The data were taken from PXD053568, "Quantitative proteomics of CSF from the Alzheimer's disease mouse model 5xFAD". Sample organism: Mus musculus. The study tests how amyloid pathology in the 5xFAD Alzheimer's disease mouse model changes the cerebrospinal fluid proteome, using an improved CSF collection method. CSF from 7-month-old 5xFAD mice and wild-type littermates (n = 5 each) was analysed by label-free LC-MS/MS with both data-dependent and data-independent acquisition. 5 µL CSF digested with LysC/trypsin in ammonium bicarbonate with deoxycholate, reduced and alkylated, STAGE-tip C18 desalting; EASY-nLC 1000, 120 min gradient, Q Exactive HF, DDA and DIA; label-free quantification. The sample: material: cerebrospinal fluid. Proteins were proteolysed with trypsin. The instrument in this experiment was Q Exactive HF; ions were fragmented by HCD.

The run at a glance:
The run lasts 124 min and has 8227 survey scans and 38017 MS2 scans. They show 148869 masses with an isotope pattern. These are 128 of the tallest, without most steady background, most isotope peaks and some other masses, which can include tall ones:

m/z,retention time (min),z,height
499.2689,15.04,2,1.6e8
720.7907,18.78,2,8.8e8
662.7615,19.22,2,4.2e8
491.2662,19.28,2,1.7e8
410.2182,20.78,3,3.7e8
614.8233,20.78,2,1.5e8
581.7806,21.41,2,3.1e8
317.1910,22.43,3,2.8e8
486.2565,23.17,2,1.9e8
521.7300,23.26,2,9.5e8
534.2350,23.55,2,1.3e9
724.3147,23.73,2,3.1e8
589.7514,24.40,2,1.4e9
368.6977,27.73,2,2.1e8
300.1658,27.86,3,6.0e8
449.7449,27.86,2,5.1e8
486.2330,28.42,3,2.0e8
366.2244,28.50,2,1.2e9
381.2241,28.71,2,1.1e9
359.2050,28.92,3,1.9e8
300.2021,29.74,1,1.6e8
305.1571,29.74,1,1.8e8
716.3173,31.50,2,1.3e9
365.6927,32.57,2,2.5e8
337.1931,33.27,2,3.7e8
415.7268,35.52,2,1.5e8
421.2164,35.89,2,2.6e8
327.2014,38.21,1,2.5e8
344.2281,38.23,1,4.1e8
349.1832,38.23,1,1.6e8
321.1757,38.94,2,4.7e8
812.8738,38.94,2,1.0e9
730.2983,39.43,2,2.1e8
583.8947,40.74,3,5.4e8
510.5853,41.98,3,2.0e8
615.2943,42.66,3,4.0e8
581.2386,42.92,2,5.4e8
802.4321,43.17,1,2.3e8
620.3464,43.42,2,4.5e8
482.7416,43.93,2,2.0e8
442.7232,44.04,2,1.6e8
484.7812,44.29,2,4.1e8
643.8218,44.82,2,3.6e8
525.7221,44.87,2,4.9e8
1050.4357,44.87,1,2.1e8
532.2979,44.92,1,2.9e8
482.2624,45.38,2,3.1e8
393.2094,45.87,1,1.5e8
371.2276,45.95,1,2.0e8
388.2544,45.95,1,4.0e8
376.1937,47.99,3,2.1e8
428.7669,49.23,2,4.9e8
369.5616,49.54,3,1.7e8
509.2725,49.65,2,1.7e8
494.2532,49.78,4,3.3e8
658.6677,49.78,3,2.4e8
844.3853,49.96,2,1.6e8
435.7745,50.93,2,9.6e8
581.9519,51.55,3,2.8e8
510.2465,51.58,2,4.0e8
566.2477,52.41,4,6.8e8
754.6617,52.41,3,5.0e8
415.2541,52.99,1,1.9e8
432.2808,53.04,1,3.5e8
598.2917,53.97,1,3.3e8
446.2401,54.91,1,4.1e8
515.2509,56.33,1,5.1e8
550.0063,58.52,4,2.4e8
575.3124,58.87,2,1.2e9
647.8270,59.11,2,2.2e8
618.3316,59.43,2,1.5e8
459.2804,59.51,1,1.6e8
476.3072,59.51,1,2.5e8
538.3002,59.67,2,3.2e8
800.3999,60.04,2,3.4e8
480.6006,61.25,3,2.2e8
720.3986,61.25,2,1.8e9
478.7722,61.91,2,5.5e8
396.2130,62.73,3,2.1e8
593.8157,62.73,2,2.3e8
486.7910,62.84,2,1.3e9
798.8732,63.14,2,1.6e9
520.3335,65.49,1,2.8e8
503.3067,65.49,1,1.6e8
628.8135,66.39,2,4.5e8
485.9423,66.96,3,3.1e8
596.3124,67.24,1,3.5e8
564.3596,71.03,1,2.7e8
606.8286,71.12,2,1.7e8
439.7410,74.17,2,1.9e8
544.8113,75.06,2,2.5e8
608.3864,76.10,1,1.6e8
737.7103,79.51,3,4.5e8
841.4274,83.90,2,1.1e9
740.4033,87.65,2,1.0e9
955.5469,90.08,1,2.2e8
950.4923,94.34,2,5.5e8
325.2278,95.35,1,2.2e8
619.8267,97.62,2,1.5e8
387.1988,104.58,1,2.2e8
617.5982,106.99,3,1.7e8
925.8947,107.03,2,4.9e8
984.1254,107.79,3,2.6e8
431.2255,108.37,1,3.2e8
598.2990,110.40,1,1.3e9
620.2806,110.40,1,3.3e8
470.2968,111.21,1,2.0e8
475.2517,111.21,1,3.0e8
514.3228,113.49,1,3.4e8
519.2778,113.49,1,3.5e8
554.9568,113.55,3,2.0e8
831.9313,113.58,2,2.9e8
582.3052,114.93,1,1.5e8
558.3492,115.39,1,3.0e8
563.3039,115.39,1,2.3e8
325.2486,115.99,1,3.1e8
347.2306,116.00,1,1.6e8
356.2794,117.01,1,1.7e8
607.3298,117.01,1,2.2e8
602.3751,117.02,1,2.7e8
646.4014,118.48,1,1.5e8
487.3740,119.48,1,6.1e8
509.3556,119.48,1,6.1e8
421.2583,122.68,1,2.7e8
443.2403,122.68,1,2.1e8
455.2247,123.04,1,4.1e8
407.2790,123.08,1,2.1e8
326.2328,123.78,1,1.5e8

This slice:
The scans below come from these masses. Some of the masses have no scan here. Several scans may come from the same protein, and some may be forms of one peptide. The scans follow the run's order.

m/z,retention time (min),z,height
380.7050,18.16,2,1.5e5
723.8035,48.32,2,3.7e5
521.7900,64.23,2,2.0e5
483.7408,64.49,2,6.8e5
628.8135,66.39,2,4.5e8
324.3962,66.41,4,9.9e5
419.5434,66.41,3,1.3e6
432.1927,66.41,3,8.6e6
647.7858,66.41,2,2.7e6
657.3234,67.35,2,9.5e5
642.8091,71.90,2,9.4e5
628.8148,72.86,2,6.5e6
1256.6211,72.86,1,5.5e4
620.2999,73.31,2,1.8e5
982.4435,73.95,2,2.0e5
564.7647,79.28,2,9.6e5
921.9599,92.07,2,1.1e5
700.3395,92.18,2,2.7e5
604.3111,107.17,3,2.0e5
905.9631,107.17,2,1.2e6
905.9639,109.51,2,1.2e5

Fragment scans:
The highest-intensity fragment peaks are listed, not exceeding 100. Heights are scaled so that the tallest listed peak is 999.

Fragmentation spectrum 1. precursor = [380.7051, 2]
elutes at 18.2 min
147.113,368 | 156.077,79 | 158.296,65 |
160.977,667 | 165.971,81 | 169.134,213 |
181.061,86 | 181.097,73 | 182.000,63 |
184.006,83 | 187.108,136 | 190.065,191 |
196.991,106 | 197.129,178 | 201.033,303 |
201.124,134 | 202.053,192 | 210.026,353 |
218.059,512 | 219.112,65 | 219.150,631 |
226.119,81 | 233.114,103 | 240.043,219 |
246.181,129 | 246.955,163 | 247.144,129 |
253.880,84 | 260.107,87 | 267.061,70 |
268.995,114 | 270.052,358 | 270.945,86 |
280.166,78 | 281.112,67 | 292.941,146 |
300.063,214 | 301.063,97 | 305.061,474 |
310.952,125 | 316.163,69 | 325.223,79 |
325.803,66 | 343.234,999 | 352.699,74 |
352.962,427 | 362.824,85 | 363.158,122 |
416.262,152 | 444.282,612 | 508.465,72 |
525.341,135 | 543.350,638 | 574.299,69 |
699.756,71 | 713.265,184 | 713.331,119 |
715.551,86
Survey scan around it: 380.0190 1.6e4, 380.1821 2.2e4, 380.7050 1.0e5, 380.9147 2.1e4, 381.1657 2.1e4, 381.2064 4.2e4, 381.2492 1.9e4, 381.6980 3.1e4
Top hit: GC[Carbamidomethyl]VTPVK
Confidence: high, 99%
Matched peaks:
ion	m/z
y1	147.113
y2	246.181
y3	343.234
y4	444.282
y5	543.350
b2	218.059
y3-H2O	325.223
y5-H2O	525.341
a2	190.065

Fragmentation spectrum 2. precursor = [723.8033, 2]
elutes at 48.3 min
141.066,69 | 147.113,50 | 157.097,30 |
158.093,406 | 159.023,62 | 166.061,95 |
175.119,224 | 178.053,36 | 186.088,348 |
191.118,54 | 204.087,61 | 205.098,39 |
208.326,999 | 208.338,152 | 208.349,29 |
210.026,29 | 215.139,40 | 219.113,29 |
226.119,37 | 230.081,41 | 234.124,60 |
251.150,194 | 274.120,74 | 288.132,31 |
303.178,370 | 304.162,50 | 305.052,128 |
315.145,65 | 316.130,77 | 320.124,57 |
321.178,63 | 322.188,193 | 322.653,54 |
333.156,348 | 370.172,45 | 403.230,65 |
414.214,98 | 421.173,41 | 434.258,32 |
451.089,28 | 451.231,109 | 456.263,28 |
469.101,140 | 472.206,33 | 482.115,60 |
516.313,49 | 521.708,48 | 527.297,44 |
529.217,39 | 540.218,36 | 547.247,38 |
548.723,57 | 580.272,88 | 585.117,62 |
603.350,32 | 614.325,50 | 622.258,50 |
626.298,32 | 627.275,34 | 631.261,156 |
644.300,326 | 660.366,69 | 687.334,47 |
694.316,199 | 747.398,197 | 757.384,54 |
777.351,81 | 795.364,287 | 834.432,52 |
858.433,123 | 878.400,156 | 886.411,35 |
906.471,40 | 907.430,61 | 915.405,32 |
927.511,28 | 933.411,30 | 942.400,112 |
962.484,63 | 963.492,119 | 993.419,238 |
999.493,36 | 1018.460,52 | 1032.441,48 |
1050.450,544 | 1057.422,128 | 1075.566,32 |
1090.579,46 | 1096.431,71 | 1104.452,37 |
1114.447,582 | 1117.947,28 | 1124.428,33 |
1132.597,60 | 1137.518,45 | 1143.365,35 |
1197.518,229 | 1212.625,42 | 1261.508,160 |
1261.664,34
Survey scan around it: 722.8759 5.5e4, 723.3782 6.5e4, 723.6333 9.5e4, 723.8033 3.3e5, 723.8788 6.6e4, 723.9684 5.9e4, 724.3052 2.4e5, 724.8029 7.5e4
Top hit: NAFGDM[Oxidation]TNEEFR
Confidence: high, 99%
Matched peaks:
ion	m/z
y1	175.119
y2	322.188
y3	451.231
y4	580.272
y5	694.316
y6	795.364
y7	942.400
y8	1057.422
y8^2	529.217
y9	1114.447
y10	1261.508
y10^2	631.261
b2	186.088
b3	333.156
y6-H2O	777.351
y7-CH4SO	878.400
y9-CH4SO	1050.450
y9-H2O	1096.431
y9-H2O^2	548.723
y10-CH4SO	1197.518
y10-H2O^2	622.258
b3-H2O	315.145
b3-NH3	316.130
a2	158.093
int. FGD	320.124

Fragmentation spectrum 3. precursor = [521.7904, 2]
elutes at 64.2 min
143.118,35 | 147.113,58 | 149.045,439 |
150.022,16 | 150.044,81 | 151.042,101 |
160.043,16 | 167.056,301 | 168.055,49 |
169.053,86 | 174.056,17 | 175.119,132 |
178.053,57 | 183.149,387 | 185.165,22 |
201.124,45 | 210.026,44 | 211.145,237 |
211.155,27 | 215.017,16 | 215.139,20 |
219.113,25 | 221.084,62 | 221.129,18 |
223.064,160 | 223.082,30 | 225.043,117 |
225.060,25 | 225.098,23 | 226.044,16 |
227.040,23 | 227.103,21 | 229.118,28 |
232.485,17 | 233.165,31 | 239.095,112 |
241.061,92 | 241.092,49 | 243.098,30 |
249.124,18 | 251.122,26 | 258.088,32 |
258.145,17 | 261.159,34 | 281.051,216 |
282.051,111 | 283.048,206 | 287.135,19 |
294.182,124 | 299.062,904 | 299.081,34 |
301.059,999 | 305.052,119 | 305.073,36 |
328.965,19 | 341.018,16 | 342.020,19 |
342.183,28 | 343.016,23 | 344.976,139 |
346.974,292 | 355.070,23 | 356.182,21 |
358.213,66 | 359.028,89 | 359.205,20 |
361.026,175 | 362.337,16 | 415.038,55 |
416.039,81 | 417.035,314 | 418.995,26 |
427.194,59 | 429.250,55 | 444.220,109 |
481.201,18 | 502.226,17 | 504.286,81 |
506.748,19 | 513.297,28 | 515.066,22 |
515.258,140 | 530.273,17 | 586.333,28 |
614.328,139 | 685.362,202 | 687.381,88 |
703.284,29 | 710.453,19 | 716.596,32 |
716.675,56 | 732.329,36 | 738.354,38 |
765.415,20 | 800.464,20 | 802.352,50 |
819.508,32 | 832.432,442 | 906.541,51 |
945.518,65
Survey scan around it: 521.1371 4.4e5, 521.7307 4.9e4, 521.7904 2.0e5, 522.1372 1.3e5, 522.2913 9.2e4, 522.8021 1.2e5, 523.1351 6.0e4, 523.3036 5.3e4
Top hit: PLFAVAPGDR
Confidence: high, 99%
Matched peaks:
ion	m/z
y1	175.119
y4	444.220
y5	515.258
y6	614.328
y7	685.362
y8	832.432
y9	945.518
b2	211.145
b3	358.213
b4	429.250
y4-NH3	427.194
a2	183.149

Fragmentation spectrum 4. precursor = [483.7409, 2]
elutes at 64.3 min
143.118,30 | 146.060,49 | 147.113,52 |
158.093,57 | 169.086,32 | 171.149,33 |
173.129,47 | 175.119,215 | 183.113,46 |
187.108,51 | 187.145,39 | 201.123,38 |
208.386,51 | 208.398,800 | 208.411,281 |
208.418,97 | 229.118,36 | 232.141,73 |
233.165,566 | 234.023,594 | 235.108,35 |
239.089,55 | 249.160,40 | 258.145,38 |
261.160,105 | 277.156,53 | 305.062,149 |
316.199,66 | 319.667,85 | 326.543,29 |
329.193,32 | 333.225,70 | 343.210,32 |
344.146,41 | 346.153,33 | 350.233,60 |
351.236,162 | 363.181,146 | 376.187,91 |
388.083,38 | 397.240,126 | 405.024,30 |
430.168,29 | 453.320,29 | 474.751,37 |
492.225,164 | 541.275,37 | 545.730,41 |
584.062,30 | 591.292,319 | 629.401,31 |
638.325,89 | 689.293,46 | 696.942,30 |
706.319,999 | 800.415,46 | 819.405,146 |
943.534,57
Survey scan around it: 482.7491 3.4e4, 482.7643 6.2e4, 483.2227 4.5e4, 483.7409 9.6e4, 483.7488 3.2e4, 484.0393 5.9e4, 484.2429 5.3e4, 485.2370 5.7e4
Top hit: FLDVEMGR
Confidence: high, 99%
Matched peaks:
ion	m/z
y1	175.119
y2	232.141
y3	363.181
y4	492.225
y5	591.292
y6	706.319
y7	819.405
b2	261.160
b3	376.187
y1-NH3	158.093
y3-NH3	346.153
y6-NH3	689.293
a2	233.165
int. LD-CO	201.123
int. LD	229.118
int. DVE	344.146

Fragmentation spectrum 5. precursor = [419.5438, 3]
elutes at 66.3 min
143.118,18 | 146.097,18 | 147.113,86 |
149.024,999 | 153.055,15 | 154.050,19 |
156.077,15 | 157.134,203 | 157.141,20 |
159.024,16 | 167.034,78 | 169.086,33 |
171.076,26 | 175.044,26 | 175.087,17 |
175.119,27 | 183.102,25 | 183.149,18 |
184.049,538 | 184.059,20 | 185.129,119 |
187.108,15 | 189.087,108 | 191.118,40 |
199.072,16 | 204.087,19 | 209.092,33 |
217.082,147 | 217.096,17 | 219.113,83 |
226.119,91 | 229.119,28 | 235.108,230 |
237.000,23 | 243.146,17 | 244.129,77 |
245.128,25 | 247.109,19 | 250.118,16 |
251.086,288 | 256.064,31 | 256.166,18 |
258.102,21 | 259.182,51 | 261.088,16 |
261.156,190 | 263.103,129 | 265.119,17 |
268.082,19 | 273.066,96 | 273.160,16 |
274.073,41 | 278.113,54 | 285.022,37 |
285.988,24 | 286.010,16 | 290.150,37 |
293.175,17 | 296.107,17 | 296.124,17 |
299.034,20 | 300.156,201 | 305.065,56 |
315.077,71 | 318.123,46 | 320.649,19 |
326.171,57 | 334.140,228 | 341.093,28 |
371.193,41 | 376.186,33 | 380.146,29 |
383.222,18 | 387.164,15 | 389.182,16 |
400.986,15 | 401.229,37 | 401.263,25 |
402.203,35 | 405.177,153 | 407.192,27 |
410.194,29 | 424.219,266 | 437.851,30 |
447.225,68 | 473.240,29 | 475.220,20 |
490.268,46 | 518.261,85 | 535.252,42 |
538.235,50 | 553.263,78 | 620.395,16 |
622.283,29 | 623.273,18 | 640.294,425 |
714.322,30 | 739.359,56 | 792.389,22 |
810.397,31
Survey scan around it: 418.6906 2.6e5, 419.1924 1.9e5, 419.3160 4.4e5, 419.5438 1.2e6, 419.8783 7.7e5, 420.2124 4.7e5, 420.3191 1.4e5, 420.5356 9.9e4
Top hit: ALDFAVSEYNK
Confidence: high, 99%
Matched peaks:
ion	m/z
y1	147.113
y2	261.156
y3	424.219
y4	553.263
y5	640.294
y5^2	320.649
y6	739.359
y7	810.397
b2	185.129
b3	300.156
b4	447.225
b5	518.261
y2-H2O	243.146
y2-NH3	244.129
y3-NH3	407.192
y4-H2O	535.252
y5-H2O	622.283
y5-NH3	623.273
y7-H2O	792.389
a2	157.134
a5	490.268
int. DFA	334.140
int. LDF	376.186
int. SEY	380.146

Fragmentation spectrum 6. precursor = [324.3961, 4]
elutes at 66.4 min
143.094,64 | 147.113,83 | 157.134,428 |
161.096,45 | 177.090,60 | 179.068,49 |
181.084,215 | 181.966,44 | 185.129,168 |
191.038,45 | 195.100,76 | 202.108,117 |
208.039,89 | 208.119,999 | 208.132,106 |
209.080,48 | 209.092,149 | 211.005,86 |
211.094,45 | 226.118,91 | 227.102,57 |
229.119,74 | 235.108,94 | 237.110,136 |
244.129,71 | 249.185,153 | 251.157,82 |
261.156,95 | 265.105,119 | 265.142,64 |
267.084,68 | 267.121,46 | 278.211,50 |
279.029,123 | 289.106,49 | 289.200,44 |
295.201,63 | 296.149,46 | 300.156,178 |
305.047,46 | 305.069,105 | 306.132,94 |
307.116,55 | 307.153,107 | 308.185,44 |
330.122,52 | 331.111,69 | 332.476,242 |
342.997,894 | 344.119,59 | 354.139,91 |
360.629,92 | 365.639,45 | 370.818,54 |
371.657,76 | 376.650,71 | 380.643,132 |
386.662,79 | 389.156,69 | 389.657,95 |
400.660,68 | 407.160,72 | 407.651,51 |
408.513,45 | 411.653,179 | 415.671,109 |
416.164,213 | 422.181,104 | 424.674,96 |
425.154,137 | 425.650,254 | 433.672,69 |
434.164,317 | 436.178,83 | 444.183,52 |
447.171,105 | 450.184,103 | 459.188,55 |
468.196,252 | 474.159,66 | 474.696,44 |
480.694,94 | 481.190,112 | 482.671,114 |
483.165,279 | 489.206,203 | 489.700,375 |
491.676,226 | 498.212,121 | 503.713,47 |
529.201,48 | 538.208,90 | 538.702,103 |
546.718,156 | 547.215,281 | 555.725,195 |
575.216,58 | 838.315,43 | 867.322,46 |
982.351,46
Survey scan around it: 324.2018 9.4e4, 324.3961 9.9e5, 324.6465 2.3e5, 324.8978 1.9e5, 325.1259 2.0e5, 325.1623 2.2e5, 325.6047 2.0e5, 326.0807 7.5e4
Relative to scan 5, the neutral mass is about 37.95 Da heavier. The peaks in common include that scan's b2, b3, y1 and y2.
Top hit: ALDFAVSEYNK, carrying a calcium ion in place of two protons (+37.947 Da) at an undetermined site
Confidence: fairly high, 90%
Matched peaks:
ion	m/z
y1	147.113
y2	261.156
y6^2	389.156
y7^2	424.674
y8^2	498.212
y9^2	555.725
b2	185.129
b3	300.156
y2-NH3	244.129
y5-NH3^2	331.111
y6-NH3^2	380.643
y7-H2O^2	415.671
y7-NH3^2	416.164
y8-H2O^2	489.206
y8-NH3^2	489.700
y9-H2O^2	546.718
y9-NH3^2	547.215
a2	157.134

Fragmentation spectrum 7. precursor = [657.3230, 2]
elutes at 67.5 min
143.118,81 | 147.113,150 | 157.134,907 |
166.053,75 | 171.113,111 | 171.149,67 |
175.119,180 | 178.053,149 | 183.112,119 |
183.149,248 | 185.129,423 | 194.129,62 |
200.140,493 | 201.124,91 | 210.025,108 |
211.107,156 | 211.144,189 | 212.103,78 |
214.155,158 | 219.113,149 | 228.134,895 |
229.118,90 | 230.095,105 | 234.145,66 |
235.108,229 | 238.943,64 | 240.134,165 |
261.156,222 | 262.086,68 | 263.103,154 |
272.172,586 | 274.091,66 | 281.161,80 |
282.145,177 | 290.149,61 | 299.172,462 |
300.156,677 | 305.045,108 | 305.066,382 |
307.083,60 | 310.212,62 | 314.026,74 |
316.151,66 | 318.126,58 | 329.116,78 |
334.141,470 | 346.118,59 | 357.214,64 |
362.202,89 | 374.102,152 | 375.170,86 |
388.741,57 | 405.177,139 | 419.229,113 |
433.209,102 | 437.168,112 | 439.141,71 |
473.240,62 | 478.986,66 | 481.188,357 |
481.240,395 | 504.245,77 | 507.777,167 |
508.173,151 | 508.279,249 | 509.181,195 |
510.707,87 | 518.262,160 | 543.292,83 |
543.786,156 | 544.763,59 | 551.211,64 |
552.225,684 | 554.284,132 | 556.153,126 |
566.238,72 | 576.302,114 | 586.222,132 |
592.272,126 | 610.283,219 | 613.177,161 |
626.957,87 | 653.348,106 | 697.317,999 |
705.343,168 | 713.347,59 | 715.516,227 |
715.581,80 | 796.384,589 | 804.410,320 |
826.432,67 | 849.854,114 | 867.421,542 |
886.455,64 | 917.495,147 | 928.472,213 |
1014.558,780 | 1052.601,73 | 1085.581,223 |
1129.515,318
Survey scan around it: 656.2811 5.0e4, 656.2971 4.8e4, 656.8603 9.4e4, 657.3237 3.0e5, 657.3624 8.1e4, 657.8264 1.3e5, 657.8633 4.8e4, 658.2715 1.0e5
Top hit: ALDFAVSE[Carbamidomethyl]YNK
Confidence: very low, 25%
Also possible: something else, medium, 75%
Matched peaks:
ion	m/z
y1	147.113
y2	261.156
y4	610.283
y5	697.317
y6	796.384
y7	867.421
y9	1129.515
b2	185.129
b3	300.156
b5	518.262
y4-H2O	592.272
b3-H2O	282.145
a2	157.134
int. DFA	334.141
int. DFAV	433.209
int. SE[Carbamidomethyl]Y	437.168
int. SE[Carbamidomethyl]YN	551.211

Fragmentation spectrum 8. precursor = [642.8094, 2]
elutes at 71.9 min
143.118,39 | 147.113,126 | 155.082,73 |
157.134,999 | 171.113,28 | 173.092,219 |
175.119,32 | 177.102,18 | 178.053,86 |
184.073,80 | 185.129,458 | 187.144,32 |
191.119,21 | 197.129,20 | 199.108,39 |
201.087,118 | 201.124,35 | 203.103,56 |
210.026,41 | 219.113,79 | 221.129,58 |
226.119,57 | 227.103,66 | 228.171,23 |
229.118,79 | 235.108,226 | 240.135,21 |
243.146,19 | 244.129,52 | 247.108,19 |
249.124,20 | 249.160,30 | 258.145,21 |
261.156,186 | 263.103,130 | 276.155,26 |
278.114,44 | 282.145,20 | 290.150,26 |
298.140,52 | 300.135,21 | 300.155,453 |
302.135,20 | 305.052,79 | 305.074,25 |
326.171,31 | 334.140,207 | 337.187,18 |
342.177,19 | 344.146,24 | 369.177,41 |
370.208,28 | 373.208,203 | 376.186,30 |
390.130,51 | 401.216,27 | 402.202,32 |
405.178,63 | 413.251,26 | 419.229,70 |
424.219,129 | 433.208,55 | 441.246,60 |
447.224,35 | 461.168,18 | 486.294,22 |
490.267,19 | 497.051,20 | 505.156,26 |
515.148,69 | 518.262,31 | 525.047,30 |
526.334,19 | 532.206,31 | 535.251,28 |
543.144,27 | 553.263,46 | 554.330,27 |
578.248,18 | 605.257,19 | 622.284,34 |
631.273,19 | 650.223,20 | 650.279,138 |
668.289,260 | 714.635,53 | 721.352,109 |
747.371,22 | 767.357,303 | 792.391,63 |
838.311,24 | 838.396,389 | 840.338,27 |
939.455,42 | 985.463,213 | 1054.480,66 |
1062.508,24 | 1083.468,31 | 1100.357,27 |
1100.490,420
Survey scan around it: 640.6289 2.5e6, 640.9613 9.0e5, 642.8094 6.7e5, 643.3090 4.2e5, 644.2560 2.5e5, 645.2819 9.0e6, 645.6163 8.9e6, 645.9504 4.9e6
Against scan 5, this peptide measures about 27.99 Da heavier. The peaks in common include that scan's b2, b3, b4, b5, y1, y2, y3 and y4. Shifted by that mass: that scan's y5 to 668.289, y6 to 767.357, y7 to 838.396.
Top hit: ALDFAVS[Formyl]EYNK
Confidence: fairly high, 90%
Matched peaks:
ion	m/z
y1	147.113
y2	261.156
y3	424.219
y4	553.263
y5	668.289
y6	767.357
y7	838.396
y8	985.463
y9	1100.490
b2	185.129
b3	300.155
b4	447.224
b5	518.262
y2-H2O	243.146
y2-NH3	244.129
y4-H2O	535.251
y5-H2O	650.279
y9-NH3	1083.468
b3-H2O	282.145
a2	157.134
a4	419.229
a5	490.267
int. AV-CO	143.118
int. AV	171.113
int. FA-CO	191.119
int. LD-CO	201.124
int. FA	219.113
int. LD	229.118
int. DF-CO	235.108
int. DF	263.103
int. YN	278.114
int. DFA	334.140
int. VS[Formyl]E	344.146
int. LDF	376.186
int. DFAV	433.208

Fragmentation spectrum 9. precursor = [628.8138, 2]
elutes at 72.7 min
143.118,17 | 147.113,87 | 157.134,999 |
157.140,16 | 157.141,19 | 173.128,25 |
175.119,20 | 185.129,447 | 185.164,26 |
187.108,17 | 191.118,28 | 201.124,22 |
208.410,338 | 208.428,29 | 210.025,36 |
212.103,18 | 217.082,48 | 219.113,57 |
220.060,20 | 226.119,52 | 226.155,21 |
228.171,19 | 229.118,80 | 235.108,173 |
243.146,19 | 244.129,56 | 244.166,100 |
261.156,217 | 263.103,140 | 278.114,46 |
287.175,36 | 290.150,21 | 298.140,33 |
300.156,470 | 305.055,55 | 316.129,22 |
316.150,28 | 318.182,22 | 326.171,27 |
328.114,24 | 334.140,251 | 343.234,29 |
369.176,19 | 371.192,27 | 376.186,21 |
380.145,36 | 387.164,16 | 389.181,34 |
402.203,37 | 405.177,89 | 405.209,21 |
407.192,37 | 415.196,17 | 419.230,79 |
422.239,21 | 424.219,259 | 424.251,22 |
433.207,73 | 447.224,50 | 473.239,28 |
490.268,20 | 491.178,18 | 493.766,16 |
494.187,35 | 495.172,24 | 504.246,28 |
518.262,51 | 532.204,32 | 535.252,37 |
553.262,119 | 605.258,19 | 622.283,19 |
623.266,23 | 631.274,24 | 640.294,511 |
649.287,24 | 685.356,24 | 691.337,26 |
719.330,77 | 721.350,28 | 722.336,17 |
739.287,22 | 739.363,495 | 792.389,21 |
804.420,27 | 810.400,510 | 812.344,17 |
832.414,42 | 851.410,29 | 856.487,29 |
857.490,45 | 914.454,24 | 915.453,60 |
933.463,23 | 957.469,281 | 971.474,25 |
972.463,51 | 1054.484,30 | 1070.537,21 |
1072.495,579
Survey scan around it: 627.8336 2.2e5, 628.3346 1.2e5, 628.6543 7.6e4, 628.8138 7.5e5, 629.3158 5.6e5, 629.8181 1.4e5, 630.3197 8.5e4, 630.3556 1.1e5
The same neutral mass as scan 5, at another charge, but 6 min later. The peaks in common include that scan's b5, y1, y2, y3, y4, y5, y6 and y7.
Top hit: ALDFAVSEYNK
Confidence: high, 99%
Matched peaks:
ion	m/z
y1	147.113
y2	261.156
y3	424.219
y4	553.262
y5	640.294
y6	739.363
y7	810.400
y8	957.469
y9	1072.495
b2	185.129
b3	300.156
b4	447.224
b5	518.262
y2-H2O	243.146
y2-NH3	244.129
y3-NH3	407.192
y4-H2O	535.252
y5-H2O	622.283
y5-NH3	623.266
y6-H2O	721.350
y6-NH3	722.336
y7-H2O	792.389
y9-H2O	1054.484
a2	157.134
a4	419.230
a5	490.268
int. VS	187.108
int. FA-CO	191.118
int. LD-CO	201.124
int. SE	217.082
int. FA	219.113
int. LD	229.118
int. DF-CO	235.108
int. DF	263.103
int. YN	278.114
int. VSE-H2O	298.140
int. VSE	316.150
int. FAV	318.182
int. DFA	334.140
int. LDF	376.186
int. SEY	380.145
int. DFAV	433.207
int. SEYN	494.187

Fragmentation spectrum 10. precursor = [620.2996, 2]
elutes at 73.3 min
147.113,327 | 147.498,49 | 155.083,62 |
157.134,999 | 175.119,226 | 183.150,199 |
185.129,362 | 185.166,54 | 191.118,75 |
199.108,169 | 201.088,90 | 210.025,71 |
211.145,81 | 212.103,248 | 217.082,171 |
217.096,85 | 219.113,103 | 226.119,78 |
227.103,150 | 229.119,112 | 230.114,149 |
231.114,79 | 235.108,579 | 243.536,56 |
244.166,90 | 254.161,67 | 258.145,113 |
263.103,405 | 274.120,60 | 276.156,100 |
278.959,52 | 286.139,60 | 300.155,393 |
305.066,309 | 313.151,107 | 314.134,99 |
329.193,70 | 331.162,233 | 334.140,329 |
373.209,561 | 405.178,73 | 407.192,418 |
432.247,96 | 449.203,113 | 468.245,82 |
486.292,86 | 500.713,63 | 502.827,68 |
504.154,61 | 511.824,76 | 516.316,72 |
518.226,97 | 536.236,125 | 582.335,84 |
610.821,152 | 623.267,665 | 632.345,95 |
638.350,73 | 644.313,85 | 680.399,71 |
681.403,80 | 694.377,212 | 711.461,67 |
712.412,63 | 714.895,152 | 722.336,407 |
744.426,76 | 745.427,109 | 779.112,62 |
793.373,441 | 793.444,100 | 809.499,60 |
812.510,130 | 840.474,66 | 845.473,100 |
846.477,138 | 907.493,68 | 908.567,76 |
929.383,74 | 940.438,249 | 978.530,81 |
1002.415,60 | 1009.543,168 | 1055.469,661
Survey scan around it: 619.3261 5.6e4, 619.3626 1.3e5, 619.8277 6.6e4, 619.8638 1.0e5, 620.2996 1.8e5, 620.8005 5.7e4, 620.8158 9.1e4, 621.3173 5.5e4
Compared with scan 5, the neutral mass is about 17.02 Da lighter. The peaks in common include that scan's b2, b3 and y1. Moved by the same mass: that scan's y3 to 407.192, y4 to 536.236, y5 to 623.267, y6 to 722.336, y7 to 793.373.
Top hit: ALDFAVSEYN[Ammonia-loss]K
Confidence: medium, 75%
Also possible: something else, very low, 25%
Matched peaks:
ion	m/z
y1	147.113
y3	407.192
y4	536.236
y5	623.267
y6	722.336
y7	793.373
y8	940.438
y9	1055.469
b2	185.129
b3	300.155
y2-H2O	226.119
y2-NH3	227.103
y4-H2O	518.226
a2	157.134
int. AVS	258.145
int. DFA	334.140

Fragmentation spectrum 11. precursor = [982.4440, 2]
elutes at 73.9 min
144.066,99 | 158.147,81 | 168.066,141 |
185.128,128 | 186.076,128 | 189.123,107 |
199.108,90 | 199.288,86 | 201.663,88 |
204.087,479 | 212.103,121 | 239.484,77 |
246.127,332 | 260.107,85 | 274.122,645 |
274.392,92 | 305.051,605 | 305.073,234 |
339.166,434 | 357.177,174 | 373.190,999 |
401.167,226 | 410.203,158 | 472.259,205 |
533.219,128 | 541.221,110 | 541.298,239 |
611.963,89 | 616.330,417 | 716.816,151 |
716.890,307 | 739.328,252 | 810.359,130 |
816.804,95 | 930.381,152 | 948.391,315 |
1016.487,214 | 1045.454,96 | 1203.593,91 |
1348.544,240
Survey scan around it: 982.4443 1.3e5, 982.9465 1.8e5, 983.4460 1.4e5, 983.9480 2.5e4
Top hit: C[Carbamidomethyl]LVVC[Carbamidomethyl]DSNPTSDPTGTALG
Confidence: fairly high, 90%
Matched peaks:
ion	m/z
y2	189.123
y7	616.330
y11	1016.487
b2	274.122
b3	373.190
b4	472.259
b8	948.391
b12	1348.544
b8-H2O	930.381
a2	246.127
int. AL	185.128
int. PT	199.108
int. NP	212.103
int. VC[Carbamidomethyl]	260.107
int. PTGT	357.177
int. PTSD	401.167
int. PTGTAL	541.298

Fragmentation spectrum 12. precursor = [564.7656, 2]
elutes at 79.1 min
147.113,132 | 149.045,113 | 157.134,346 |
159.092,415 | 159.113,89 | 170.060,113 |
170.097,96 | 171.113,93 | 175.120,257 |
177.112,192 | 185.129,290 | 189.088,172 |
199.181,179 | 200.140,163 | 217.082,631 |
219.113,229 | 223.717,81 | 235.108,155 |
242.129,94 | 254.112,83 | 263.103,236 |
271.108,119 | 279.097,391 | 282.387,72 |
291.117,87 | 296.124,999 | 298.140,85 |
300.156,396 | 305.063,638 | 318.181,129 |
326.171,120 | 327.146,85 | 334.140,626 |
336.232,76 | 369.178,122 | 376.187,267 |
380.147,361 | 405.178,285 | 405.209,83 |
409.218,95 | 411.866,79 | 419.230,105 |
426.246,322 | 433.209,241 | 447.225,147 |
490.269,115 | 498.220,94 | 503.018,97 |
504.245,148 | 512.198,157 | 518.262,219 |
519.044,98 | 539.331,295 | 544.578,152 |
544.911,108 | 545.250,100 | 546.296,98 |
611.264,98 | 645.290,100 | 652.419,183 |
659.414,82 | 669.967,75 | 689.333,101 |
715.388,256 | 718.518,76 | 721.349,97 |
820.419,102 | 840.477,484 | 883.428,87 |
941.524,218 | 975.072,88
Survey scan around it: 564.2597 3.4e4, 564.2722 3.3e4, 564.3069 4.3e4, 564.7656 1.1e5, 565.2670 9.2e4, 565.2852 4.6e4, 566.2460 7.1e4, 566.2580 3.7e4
Against scan 5, this peptide measures about 128.09 Da lighter. The peaks in common include that scan's b2, b3, b4 and b5. Shifted by that mass: that scan's y3 to 296.124 (y2 here), y5 to 512.198 (y4 here), y6 to 611.264 (y5 here).
Top hit: ALDFAVSEYN
Confidence: high, 99%
Matched peaks:
ion	m/z
y2	296.124
y4	512.198
y5	611.264
b2	185.129
b3	300.156
b4	447.225
b5	518.262
y2-NH3	279.097
a2	157.134
a4	419.230
a5	490.269
int. FAV	318.181
int. DFA	334.140
int. LDF	376.187
int. SEY	380.147
int. DFAV	433.209

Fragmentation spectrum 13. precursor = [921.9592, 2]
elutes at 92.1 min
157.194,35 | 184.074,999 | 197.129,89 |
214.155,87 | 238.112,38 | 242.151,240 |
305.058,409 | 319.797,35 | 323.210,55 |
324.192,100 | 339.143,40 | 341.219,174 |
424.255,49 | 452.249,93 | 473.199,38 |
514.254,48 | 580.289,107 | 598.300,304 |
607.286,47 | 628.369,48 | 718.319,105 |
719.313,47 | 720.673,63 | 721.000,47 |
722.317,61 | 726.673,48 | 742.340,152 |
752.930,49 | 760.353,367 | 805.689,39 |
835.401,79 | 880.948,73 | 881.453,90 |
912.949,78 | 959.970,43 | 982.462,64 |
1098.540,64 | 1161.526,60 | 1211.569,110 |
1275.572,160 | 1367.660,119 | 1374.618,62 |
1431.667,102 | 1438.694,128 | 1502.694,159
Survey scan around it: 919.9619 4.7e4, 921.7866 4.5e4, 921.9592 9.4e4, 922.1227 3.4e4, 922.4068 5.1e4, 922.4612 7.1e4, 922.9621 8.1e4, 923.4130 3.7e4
Top hit: QLVAGVNYFLDVEM[Dioxidation]GR
Confidence: very low, 35%
Also possible: something else, medium, 65%
Matched peaks:
ion	m/z
y9	1161.526
y10	1275.572
y12	1431.667
y13	1502.694
b2	242.151
b3	341.219
b3-H2O	323.210
b3-NH3	324.192
b5-NH3	452.249
a2	214.155
prec-H2O^2	912.949

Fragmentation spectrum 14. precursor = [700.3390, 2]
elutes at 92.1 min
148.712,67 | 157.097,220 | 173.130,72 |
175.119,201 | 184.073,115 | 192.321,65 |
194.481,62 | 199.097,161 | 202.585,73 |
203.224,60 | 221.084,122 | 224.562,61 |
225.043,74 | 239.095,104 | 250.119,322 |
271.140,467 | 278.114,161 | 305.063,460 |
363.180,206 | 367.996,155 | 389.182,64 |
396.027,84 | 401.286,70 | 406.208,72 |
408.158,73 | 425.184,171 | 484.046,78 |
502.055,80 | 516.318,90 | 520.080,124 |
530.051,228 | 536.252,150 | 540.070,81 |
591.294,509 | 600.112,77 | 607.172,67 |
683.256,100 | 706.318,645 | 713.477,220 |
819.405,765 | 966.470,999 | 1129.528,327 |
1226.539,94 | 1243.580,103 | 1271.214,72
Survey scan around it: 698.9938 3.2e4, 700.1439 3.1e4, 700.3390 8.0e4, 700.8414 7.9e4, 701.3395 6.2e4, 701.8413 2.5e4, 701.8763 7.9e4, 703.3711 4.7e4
Against scan 4, the neutral mass is about 433.20 Da heavier. Recurring here: that scan's y1, y3, y5, y6 and y7.
Top hit: GVNYFLDVEMGR
Confidence: high, 99%
Matched peaks:
ion	m/z
y1	175.119
y3	363.180
y5	591.294
y6	706.318
y7	819.405
y8	966.470
y9	1129.528
y10	1243.580
b2	157.097
b3	271.140
y10-NH3	1226.539
int. NY-CO	250.119
int. NY	278.114
int. NYF	425.184

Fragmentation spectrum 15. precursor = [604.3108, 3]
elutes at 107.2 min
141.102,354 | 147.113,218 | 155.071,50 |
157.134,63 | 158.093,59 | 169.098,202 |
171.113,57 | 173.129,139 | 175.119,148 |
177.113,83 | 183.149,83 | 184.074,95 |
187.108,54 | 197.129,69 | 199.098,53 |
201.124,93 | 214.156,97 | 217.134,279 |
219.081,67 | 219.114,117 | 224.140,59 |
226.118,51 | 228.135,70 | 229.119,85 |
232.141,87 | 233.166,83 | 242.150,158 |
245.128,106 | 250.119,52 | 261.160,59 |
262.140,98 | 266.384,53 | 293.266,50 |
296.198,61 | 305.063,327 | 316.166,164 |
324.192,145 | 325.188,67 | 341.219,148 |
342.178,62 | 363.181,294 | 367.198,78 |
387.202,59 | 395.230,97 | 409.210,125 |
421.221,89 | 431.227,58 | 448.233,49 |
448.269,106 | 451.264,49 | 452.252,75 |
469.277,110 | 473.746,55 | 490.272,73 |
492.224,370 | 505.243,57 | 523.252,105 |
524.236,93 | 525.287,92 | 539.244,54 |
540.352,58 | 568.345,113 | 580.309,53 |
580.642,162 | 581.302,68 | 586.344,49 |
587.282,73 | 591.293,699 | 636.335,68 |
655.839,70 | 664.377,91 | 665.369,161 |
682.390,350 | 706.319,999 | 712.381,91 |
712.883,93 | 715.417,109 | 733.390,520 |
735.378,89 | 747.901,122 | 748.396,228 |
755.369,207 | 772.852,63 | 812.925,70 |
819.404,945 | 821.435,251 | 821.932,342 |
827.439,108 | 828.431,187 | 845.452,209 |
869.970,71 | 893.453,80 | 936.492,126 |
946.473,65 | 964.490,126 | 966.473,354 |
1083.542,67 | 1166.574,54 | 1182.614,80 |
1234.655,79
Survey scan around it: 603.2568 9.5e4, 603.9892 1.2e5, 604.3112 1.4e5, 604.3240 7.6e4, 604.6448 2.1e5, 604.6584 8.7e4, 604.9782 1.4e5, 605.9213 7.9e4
Compared with scan 14, the neutral mass is about 411.25 Da heavier. Recurring here: scan 14's y1, y3, y5, y6, y7 and y8. Shifted by that mass: scan 14's b2 to 568.345 (b6 here), b3 to 682.390 (b7 here).
Top hit: QLVAGVNYFLDVEMGR
Confidence: high, 99%
Matched peaks:
ion	m/z
y1	175.119
y2	232.141
y3	363.181
y4	492.224
y5	591.293
y6	706.319
y7	819.404
y8	966.473
b2	242.150
b3	341.219
b5	469.277
b6	568.345
b7	682.390
b8	845.452
y1-NH3	158.093
b2-H2O	224.140
b3-NH3	324.192
b4-NH3	395.230
b5-H2O	451.264
b5-NH3	452.252
b7-H2O	664.377
b8-H2O	827.439
b8-NH3	828.431
a2	214.156
a6	540.352
int. VA	171.113
int. LD-CO	201.124
int. VAG	228.135
int. LD	229.119
int. FL-CO	233.166
int. FL	261.160
int. AGVN	342.178

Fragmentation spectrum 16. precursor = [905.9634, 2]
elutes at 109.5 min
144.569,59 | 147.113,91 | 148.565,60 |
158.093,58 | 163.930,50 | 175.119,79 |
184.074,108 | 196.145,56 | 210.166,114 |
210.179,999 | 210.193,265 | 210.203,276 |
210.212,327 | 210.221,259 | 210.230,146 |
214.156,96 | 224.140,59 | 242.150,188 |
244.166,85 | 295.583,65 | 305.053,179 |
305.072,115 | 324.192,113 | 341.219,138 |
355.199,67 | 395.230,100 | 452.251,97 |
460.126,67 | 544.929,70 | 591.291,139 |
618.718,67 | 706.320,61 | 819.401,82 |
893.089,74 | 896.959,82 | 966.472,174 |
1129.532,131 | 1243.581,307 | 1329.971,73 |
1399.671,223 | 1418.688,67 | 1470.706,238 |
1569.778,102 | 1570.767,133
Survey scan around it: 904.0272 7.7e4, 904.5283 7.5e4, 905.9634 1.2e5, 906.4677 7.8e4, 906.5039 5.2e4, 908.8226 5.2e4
Same neutral mass as scan 15, at another charge, but 2 min later. The peaks in common include scan 15's b2, b3, y1, y5, y6, y7 and y8.
Top hit: QLVAGVNYFLDVEMGR
Confidence: high, 99%
Matched peaks:
ion	m/z
y1	175.119
y5	591.291
y6	706.320
y7	819.401
y8	966.472
y9	1129.532
y10	1243.581
y12	1399.671
y13	1470.706
y14	1569.778
b2	242.150
b3	341.219
y1-NH3	158.093
b2-H2O	224.140
b3-NH3	324.192
b4-NH3	395.230
b5-NH3	452.251
a2	214.156
prec-H2O^2	896.959

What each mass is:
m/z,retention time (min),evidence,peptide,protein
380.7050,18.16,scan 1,GC[Carbamidomethyl]VTPVK,Ctsl (or a close relative)
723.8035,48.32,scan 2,NAFGDM[Oxidation]TNEEFR,Ctsl
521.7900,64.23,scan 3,PLFAVAPGDR,Sorcs1
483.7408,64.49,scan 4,FLDVEMGR,Cst3
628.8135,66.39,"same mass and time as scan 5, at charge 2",ALDFAVSEYNK,Cst3
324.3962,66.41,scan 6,"ALDFAVSEYNK plus a calcium ion in place of two protons (+37.947 Da), site not determined",Cst3
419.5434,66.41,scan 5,ALDFAVSEYNK,Cst3
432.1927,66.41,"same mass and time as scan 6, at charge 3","ALDFAVSEYNK and a calcium ion in place of two protons (+37.947 Da), position not fixed by the fragments",Cst3
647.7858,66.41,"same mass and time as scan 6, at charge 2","ALDFAVSEYNK, carrying a calcium ion in place of two protons (+37.947 Da) at an undetermined site",Cst3
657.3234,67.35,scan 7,ALDFAVSE[Carbamidomethyl]YNK (only a guess),"Cst3, if the peptide is right"
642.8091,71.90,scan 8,ALDFAVS[Formyl]EYNK,Cst3
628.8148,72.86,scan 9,ALDFAVSEYNK,Cst3
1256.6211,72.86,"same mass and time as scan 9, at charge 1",ALDFAVSEYNK,Cst3
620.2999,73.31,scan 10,ALDFAVSEYN[Ammonia-loss]K (uncertain),"Cst3, if the peptide is right"
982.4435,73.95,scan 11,C[Carbamidomethyl]LVVC[Carbamidomethyl]DSNPTSDPTGTALG,Cbln1
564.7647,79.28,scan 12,ALDFAVSEYN,Cst3
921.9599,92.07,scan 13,QLVAGVNYFLDVEM[Dioxidation]GR (only a guess),"Cst3, if the peptide is right"
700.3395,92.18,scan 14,GVNYFLDVEMGR,Cst3
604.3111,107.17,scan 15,QLVAGVNYFLDVEMGR,Cst3
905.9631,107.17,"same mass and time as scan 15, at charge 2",QLVAGVNYFLDVEMGR,Cst3
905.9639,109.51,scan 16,QLVAGVNYFLDVEMGR,Cst3

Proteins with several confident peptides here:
- Scans 1 and 2: 2 peptides of Procathepsin L (Ctsl, P06797). These scans cover residues 78-89 and 124-130 of its 334 residues. 1 of the peptides could also come from a close relative.
- Scans 4, 5, 6, 8, 9, 12, 14, 15 and 16: 5 peptides of Cystatin-C (Cst3, P21460). These scans cover residues 46-56 and 75-90 of its 140 residues. Scans 7, 10 and 13 may belong here too.